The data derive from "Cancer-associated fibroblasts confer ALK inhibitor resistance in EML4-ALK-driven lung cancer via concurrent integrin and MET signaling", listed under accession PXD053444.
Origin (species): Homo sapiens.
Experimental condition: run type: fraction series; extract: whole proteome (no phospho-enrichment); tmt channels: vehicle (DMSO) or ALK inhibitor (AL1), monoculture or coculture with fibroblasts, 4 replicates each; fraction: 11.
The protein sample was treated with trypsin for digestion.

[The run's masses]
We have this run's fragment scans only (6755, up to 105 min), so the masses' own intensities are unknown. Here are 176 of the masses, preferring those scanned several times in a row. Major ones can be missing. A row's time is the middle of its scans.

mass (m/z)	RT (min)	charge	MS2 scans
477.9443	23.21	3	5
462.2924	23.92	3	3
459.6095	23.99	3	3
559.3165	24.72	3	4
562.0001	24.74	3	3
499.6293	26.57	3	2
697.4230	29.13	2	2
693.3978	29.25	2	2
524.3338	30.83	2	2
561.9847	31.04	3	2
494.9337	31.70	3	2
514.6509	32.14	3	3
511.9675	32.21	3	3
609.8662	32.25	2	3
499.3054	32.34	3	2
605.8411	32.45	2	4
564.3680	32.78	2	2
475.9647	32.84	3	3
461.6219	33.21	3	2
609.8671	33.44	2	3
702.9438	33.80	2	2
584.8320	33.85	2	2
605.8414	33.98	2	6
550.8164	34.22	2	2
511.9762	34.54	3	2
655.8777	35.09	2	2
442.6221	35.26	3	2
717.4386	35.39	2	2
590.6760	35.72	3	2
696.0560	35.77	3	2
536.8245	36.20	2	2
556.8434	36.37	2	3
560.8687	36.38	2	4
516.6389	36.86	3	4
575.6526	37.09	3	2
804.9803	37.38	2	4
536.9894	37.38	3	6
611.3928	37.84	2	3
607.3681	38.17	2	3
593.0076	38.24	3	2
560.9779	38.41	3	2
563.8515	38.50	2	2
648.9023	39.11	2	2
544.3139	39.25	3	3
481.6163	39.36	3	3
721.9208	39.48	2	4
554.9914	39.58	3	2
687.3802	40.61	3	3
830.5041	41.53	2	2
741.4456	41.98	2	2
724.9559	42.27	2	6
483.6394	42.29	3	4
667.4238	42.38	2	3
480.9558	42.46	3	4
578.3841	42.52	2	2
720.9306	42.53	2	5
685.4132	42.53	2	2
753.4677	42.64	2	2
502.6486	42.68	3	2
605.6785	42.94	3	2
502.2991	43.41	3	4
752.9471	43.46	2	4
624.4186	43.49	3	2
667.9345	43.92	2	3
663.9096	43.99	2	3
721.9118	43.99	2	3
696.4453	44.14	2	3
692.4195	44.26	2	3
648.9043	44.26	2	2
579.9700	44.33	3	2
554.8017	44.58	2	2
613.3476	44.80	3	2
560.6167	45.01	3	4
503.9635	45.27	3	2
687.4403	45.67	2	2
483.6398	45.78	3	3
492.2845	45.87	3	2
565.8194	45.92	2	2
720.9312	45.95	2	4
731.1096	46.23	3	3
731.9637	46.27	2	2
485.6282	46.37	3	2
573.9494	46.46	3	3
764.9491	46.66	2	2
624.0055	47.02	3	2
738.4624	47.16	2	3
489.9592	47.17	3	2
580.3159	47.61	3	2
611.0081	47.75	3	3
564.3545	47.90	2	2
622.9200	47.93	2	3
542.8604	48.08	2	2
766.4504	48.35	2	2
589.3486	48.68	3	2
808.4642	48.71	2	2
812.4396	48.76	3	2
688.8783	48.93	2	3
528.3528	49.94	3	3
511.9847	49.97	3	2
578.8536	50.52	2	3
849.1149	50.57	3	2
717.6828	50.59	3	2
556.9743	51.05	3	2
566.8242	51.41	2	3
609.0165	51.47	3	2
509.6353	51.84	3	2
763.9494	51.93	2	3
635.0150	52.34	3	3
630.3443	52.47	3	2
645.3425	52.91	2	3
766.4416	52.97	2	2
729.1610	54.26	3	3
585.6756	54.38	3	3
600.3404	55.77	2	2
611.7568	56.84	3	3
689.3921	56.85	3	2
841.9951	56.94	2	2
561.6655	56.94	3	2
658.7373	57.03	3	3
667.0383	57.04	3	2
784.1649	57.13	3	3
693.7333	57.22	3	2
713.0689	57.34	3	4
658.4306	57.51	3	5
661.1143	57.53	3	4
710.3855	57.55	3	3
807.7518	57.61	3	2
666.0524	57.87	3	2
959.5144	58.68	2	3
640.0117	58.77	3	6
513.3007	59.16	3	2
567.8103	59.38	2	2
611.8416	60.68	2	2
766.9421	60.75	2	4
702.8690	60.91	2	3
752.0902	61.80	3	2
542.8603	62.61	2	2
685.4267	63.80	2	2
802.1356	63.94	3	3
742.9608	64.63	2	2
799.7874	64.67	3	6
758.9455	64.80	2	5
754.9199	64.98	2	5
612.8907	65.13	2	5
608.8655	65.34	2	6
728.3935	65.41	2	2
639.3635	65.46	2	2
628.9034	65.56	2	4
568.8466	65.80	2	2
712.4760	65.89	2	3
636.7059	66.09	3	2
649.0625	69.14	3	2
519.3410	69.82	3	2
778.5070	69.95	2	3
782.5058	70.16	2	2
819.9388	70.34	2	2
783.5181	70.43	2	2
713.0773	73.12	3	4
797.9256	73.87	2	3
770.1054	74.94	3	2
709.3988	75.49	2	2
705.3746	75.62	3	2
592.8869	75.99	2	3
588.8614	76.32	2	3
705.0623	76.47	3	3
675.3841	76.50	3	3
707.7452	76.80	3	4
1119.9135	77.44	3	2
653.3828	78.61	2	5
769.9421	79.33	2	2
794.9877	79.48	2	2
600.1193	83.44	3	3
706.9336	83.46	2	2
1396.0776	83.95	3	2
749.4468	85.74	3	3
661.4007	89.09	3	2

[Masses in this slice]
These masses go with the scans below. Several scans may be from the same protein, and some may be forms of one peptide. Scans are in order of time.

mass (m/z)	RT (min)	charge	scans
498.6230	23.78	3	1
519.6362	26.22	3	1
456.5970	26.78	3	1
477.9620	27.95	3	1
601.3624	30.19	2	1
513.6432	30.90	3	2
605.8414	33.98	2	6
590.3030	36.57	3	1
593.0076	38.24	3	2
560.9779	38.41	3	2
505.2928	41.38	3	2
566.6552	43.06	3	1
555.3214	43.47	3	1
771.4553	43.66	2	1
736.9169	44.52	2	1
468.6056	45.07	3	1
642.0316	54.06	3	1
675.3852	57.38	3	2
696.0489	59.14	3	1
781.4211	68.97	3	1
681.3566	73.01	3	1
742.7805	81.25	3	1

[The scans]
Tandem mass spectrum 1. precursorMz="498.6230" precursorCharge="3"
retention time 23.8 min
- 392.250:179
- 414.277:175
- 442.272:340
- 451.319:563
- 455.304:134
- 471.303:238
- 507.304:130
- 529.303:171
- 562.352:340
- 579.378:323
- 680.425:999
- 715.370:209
Proposed peptides:
1) (+304.21)-SHGEVTQK(+304.21): almost certain, 99%
From: Intermembrane lipid transfer protein VPS13A (VPS13A, Q96RL7)
Interpreted peaks:
y(1) 451.32
y(2) 579.38
y(3) 680.43
b(1) 392.25
b(2) 529.30
b(4) 715.37
y(2)-NH3 562.35

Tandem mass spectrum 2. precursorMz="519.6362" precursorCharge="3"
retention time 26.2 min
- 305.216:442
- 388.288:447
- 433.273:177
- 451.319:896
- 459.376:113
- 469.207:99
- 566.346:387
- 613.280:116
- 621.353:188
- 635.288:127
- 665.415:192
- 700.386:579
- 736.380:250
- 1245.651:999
Proposed peptides:
1) (+304.21)-QTSDRVDK(+304.21): almost certain, 99%
From: Dedicator of cytokinesis protein 6 (DOCK6, Q96HP0)
Interpreted peaks:
y(1) 451.32
y(2) 566.35
y(3) 665.42
b(1) 433.27
b(3) 621.35
b(4) 736.38
intact tag 305.22

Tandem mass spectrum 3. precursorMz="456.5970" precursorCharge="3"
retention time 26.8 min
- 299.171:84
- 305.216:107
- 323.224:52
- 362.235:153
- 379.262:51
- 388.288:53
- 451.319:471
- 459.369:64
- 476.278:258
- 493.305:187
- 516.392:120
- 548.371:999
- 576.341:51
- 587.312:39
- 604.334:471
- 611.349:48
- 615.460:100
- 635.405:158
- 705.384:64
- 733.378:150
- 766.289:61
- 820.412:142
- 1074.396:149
Proposed peptides:
1) (+304.21)-GNQESPK(+304.21): almost certain, 99%
From: Fibronectin (FN1, P02751)
Interpreted peaks:
y(1) 451.32
y(2) 548.37
y(3) 635.41
b(1) 362.24
b(2) 476.28
b(3) 604.33
b(4) 733.38
b(5) 820.41
b(3)-NH3 587.31
a(3) 576.34
a(4) 705.38
intact tag 305.22

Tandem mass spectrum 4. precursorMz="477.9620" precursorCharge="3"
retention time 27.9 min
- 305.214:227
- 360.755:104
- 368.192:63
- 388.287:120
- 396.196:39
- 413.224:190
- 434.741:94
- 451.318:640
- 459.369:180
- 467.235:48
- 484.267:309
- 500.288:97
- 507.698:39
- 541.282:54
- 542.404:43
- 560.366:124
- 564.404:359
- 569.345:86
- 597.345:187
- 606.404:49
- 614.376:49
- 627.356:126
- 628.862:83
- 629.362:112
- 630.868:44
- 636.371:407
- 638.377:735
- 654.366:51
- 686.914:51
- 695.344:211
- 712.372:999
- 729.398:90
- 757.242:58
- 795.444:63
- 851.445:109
Proposed peptides:
1) RGQAALDRLK(+304.21): almost certain, 99%
From: Large ribosomal subunit protein uL13 (RPL13A, P40429)
Interpreted peaks:
y(1) 451.32
y(2) 564.40
y(3)^2 360.76
b(4) 413.22
b(5) 484.27
b(6) 597.35
b(7) 712.37
b(8)^2 434.74
b(4)-NH3 396.20
b(5)-NH3 467.24
b(7)-NH3 695.34
b(8)-NH3 851.45
intact tag 305.21

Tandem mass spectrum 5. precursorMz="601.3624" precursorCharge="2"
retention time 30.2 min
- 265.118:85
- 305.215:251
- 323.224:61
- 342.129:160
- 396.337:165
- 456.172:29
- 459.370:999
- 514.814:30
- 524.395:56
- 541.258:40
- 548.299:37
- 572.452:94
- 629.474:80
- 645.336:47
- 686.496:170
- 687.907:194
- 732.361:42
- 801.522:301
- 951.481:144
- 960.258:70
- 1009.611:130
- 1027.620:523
Proposed peptides: not identified

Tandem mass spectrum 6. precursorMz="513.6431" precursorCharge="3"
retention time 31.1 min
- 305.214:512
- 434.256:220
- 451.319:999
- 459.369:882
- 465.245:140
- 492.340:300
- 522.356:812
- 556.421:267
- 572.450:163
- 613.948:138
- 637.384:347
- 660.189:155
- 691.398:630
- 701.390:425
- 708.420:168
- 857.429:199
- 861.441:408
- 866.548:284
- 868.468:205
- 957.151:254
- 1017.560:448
Proposed peptides:
1) (+304.21)-ERQLADAK(+304.21): highly likely, 95%
From: Myomegalin (PDE4DIP, Q5VU43)
Interpreted peaks:
y(1) 451.32
y(2) 522.36
y(3) 637.38
y(4) 708.42
b(1) 434.26
b(6) 1017.56
y(4)-NH3 691.40
b(3)-NH3 701.39
intact tag 305.21

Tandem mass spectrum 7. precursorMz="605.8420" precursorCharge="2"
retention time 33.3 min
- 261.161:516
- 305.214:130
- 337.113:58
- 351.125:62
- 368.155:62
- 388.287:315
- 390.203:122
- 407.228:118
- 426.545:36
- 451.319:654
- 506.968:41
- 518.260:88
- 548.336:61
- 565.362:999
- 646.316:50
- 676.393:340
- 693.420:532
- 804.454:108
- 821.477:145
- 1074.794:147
Proposed peptides:
1) (+304.21)-FLQQTGGR: highly likely, 85%
From: Coiled-coil domain-containing protein 112 (CCDC112, Q8NEF3)
Interpreted peaks:
y(4) 390.20
y(5) 518.26
y(6) 646.32
b(2) 565.36
b(3) 693.42
b(4) 821.48
b(3)-NH3 676.39
b(4)-NH3 804.45
intact tag 305.21

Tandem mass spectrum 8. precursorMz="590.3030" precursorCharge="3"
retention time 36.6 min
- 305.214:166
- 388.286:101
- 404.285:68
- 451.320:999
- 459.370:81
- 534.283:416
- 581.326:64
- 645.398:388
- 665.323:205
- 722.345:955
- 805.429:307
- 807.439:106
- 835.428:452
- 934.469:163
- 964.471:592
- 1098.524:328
Proposed peptides:
1) (+304.21)-NDMGLEC(+57.02)GHK(+304.21): almost certain, 99%
From: SH3 and PX domain-containing protein 2B (SH3PXD2B, A1X283)
Interpreted peaks:
y(1) 451.32
y(3) 645.40
y(4) 805.43
y(5) 934.47
b(2) 534.28
b(3) 665.32
b(4) 722.35
b(5) 835.43
b(6) 964.47
intact tag 305.21

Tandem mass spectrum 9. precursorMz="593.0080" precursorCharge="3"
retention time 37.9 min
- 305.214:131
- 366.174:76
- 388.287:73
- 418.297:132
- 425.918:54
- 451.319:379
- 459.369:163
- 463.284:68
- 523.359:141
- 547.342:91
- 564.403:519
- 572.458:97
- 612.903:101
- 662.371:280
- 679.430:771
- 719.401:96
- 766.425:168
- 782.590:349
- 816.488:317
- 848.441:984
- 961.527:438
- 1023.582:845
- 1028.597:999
Proposed peptides:
1) (+304.21)-GTQAGEIHDLK(+304.21): almost certain, 99%
From: ELKS/Rab6-interacting/CAST family member 1 (ERC1, Q8IUD2)
Interpreted peaks:
y(1) 451.32
y(2) 564.40
y(3) 679.43
y(4) 816.49
b(2) 463.28
b(5) 719.40
b(6) 848.44
b(7) 961.53
internal IHD 366.17
intact tag 305.21

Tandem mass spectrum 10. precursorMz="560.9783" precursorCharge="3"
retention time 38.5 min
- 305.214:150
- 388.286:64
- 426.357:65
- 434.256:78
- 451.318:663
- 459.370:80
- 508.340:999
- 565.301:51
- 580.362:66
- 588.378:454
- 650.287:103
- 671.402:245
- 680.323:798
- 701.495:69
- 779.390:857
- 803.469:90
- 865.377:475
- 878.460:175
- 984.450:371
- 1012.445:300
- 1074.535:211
Proposed peptides:
1) (+304.21)-EMDVVSQHK(+304.21): almost certain, 99%
From: Stalled ribosome sensor GCN1 (GCN1, Q92616)
Interpreted peaks:
y(1) 451.32
y(2) 588.38
y(4) 803.47
b(1) 434.26
b(2) 565.30
b(3) 680.32
b(4) 779.39
b(5) 878.46
intact tag 305.21

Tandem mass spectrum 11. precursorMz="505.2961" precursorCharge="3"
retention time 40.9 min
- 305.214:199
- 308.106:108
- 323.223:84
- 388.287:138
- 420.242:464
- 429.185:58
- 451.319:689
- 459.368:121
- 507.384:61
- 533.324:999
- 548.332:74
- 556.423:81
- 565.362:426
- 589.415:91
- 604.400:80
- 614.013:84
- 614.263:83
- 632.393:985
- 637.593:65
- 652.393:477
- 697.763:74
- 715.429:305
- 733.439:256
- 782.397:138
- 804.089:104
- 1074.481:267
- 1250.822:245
Proposed peptides:
1) (+304.21)-DIVTESNK(+304.21): almost certain, 99%
From: Protein VAC14 homolog (VAC14, Q08AM6)
Interpreted peaks:
y(1) 451.32
y(2) 565.36
y(3) 652.39
b(1) 420.24
b(2) 533.32
b(3) 632.39
b(4) 733.44
y(2)-NH3 548.33
b(4)-H2O 715.43
a(3) 604.40
intact tag 305.21

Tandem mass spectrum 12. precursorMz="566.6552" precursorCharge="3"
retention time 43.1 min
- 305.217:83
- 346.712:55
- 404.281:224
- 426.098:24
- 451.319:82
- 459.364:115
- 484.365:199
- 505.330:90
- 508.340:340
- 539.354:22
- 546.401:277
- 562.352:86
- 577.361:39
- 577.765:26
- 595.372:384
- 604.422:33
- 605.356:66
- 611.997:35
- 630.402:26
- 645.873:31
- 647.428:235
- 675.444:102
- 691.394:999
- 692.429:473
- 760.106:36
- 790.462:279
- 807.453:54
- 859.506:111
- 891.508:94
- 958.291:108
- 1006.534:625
Proposed peptides:
1) (+304.21)-VTGEVTDPSGK(+304.21): almost certain, 99%
From: Oxysterol-binding protein 1 (OSBP, P22059)
Interpreted peaks:
y(1) 451.32
y(2) 508.34
y(3) 595.37
y(4) 692.43
y(4)^2 346.71
y(5) 807.45
b(1) 404.28
b(2) 505.33
b(3) 562.35
b(4) 691.39
b(5) 790.46
b(6) 891.51
b(7) 1006.53
y(3)-H2O 577.36

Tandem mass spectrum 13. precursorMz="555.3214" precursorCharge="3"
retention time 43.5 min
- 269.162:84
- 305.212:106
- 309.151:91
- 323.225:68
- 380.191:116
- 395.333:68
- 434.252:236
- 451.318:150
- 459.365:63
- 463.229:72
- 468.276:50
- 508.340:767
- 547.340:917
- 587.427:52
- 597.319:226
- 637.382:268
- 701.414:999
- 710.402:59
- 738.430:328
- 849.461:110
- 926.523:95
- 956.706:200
Proposed peptides:
1) (+304.21)-ELPGPQTEGK(+304.21): almost certain, 99%
From: Phosphoprotein associated with glycosphingolipid-enriched microdomains 1 (PAG1, Q9NWQ8)
Interpreted peaks:
y(1) 451.32
y(2) 508.34
y(3) 637.38
y(4) 738.43
b(1) 434.25
b(2) 547.34
b(4) 701.41
b(6) 926.52
y(5)-NH3 849.46
internal PGPQ 380.19
intact tag 305.21

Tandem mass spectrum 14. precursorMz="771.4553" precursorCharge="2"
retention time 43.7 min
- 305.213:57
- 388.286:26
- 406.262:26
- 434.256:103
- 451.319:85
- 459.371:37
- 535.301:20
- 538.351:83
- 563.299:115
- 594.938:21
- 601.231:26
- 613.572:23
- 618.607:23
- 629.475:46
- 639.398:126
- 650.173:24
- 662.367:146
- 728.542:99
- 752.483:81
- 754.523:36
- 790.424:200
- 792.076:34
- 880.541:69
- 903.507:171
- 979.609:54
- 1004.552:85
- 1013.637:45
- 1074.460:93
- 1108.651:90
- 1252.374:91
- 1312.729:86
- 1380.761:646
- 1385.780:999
Proposed peptides:
1) (+304.21)-EEVQLTSK(+304.21): almost certain, 99%
From: Stalled ribosome sensor GCN1 (GCN1, Q92616)
Interpreted peaks:
y(1) 451.32
y(2) 538.35
y(3) 639.40
y(4) 752.48
y(5) 880.54
y(6) 979.61
y(7) 1108.65
b(1) 434.26
b(2) 563.30
b(3) 662.37
b(4) 790.42
b(5) 903.51
b(6) 1004.55
a(1) 406.26
a(2) 535.30
intact tag 305.21

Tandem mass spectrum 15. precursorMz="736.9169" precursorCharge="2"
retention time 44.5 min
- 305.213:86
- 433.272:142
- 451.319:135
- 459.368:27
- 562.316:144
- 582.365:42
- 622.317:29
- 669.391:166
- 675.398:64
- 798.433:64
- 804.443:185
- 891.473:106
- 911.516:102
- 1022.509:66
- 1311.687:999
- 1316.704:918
Proposed peptides:
1) (+304.21)-QELESMK(+304.21): almost certain, 99%
From: ELKS/Rab6-interacting/CAST family member 1 (ERC1, Q8IUD2)
Interpreted peaks:
y(1) 451.32
y(2) 582.37
y(3) 669.39
y(4) 798.43
y(5) 911.52
b(1) 433.27
b(2) 562.32
b(3) 675.40
b(4) 804.44
b(5) 891.47
b(6) 1022.51
intact tag 305.21

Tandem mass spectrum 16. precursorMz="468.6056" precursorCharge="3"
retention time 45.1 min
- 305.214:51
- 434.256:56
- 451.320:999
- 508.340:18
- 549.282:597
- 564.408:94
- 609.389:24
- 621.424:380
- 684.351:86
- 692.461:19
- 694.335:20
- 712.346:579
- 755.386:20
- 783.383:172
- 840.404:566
Proposed peptides:
1) (+304.21)-EDYAGLK(+304.21): almost certain, 99%
From: Glutathione S-transferase omega-1 (GSTO1, P78417)
Interpreted peaks:
y(1) 451.32
y(2) 564.41
y(3) 621.42
y(4) 692.46
b(1) 434.26
b(2) 549.28
b(3) 712.35
b(4) 783.38
b(5) 840.40
b(3)-H2O 694.34
a(3) 684.35
a(4) 755.39
intact tag 305.21

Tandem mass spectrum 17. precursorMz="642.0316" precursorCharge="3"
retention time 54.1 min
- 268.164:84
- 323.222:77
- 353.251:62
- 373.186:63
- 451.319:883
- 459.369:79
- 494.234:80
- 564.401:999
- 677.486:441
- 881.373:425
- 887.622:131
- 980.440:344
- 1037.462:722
Proposed peptides:
1) HNELTGDNVGPLILK(+304.21): almost certain, 99%
From: CDGSH iron-sulfur domain-containing protein 2 (CISD2, Q8N5K1)
Interpreted peaks:
y(1) 451.32
y(2) 564.40
y(3) 677.49
y(5) 887.62
b(4) 494.23
b(8) 881.37
b(9) 980.44
b(10) 1037.46
internal GPL 268.16

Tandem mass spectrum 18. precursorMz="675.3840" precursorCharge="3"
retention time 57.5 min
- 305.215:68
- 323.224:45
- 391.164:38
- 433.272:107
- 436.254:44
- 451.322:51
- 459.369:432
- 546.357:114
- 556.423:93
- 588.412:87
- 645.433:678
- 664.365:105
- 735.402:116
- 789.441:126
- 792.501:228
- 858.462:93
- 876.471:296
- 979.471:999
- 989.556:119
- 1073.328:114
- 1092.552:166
Proposed peptides: unknown

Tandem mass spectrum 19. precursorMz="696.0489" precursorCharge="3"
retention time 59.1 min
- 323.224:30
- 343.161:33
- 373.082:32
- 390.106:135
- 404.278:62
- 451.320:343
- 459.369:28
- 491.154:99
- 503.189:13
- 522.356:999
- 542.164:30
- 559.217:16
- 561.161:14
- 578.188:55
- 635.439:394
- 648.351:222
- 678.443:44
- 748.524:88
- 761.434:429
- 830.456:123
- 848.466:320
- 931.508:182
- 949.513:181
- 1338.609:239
Proposed peptides:
1) (+304.21)-VEDLSTC(+57.02)NDLIAK(+304.21): almost certain, 98%
From: Oxysterol-binding protein 1 (OSBP, P22059)
Interpreted peaks:
y(1) 451.32
y(2) 522.36
y(3) 635.44
y(4) 748.52
b(1) 404.28
b(3) 648.35
b(4) 761.43
b(5) 848.47
b(6) 949.51
b(9) 1338.61
b(5)-H2O 830.46
b(6)-H2O 931.51
internal NDL 343.16
internal C(+57.02)ND 390.11
internal TC(+57.02)ND 491.15
internal C(+57.02)NDL 503.19

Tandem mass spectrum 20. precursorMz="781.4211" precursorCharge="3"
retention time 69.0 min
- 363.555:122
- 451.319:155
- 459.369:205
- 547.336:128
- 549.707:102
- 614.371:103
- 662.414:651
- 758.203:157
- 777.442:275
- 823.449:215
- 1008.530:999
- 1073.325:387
Proposed peptides:
1) (+304.21)-IEFEGQPVDFVDPNK(+304.21): highly likely, 90%
From: Carbamoyl-phosphate synthase [ammonia], mitochondrial (CPS1, P31327)
Interpreted peaks:
y(1) 451.32
y(3) 662.41
y(4) 777.44
b(2) 547.34
b(4) 823.45
b(6) 1008.53

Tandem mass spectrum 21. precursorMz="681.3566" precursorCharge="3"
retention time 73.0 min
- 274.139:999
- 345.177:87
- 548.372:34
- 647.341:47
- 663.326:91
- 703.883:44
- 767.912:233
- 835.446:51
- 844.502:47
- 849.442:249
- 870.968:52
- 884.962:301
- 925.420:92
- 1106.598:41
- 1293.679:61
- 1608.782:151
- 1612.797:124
Proposed peptides:
1) (+304.21)-ENDFDRLVLQYAPSA: almost certain, 99%
From: Coatomer subunit epsilon (COPE, O14579)
Interpreted peaks:
y(3) 274.14
y(4) 345.18
b(3) 663.33
b(5) 925.42
b(8) 1293.68
b(8)^2 647.34
b(9)^2 703.88
b(10)^2 767.91
b(11)^2 849.44
b(12)^2 884.96

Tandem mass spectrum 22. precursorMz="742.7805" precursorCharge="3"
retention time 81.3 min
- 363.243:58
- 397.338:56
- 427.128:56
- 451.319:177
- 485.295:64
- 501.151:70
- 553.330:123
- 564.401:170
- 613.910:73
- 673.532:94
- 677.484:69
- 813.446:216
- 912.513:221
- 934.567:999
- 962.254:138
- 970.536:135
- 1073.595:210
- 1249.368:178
Proposed peptides:
1) (+304.21)-FTPYVGPIIPC(+57.02)ILK(+304.21): almost certain, 99%
From: Stalled ribosome sensor GCN1 (GCN1, Q92616)
Interpreted peaks:
y(1) 451.32
y(2) 564.40
y(3) 677.48
y(5) 934.57
b(2) 553.33
b(4) 813.45
b(5) 912.51

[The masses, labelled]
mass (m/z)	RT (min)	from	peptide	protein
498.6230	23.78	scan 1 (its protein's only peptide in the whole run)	(+304.21)-SHGEVTQK(+304.21)	VPS13A (rests on one peptide)
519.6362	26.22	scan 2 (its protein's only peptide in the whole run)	(+304.21)-QTSDRVDK(+304.21)	DOCK6 (rests on one peptide)
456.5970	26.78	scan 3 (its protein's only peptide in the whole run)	(+304.21)-GNQESPK(+304.21)	FN1 (rests on one peptide)
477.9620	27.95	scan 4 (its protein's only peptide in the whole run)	RGQAALDRLK(+304.21)	RPL13A (rests on one peptide)
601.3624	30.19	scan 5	not assigned	-
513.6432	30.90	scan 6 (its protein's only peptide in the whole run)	(+304.21)-ERQLADAK(+304.21)	PDE4DIP (rests on one peptide)
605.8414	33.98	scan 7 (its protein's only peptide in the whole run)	(+304.21)-FLQQTGGR	CCDC112 (rests on one peptide)
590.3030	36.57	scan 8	(+304.21)-NDMGLEC(+57.02)GHK(+304.21)	SH3PXD2B
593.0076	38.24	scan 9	(+304.21)-GTQAGEIHDLK(+304.21)	ERC1
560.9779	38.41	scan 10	(+304.21)-EMDVVSQHK(+304.21)	GCN1
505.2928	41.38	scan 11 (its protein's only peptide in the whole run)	(+304.21)-DIVTESNK(+304.21)	VAC14 (rests on one peptide)
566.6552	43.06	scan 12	(+304.21)-VTGEVTDPSGK(+304.21)	OSBP
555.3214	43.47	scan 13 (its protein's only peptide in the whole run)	(+304.21)-ELPGPQTEGK(+304.21)	PAG1 (rests on one peptide)
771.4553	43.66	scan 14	(+304.21)-EEVQLTSK(+304.21)	GCN1
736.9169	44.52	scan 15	(+304.21)-QELESMK(+304.21)	ERC1
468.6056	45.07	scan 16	(+304.21)-EDYAGLK(+304.21)	GSTO1
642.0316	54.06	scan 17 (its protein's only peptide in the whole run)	HNELTGDNVGPLILK(+304.21)	CISD2 (rests on one peptide)
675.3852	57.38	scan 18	not assigned	-
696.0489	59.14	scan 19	(+304.21)-VEDLSTC(+57.02)NDLIAK(+304.21)	OSBP
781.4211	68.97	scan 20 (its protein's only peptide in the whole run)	(+304.21)-IEFEGQPVDFVDPNK(+304.21)	CPS1 (rests on one peptide)
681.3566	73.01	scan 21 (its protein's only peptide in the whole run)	(+304.21)-ENDFDRLVLQYAPSA	COPE (rests on one peptide)
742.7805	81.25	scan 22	(+304.21)-FTPYVGPIIPC(+57.02)ILK(+304.21)	GCN1

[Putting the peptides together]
- Scans 9 and 15: 2 peptides of ELKS/Rab6-interacting/CAST family member 1 (ERC1, Q8IUD2). These scans cover residues 553-563 and 886-892 of its 1116 residues.
- Scans 10, 14 and 22: 3 peptides of Stalled ribosome sensor GCN1 (GCN1, Q92616). These scans cover residues 212-220, 822-829 and 1771-1784 of its 2671 residues.
- Scans 12 and 19: 2 peptides of Oxysterol-binding protein 1 (OSBP, P22059). These scans cover residues 218-230 and 627-637 of its 807 residues.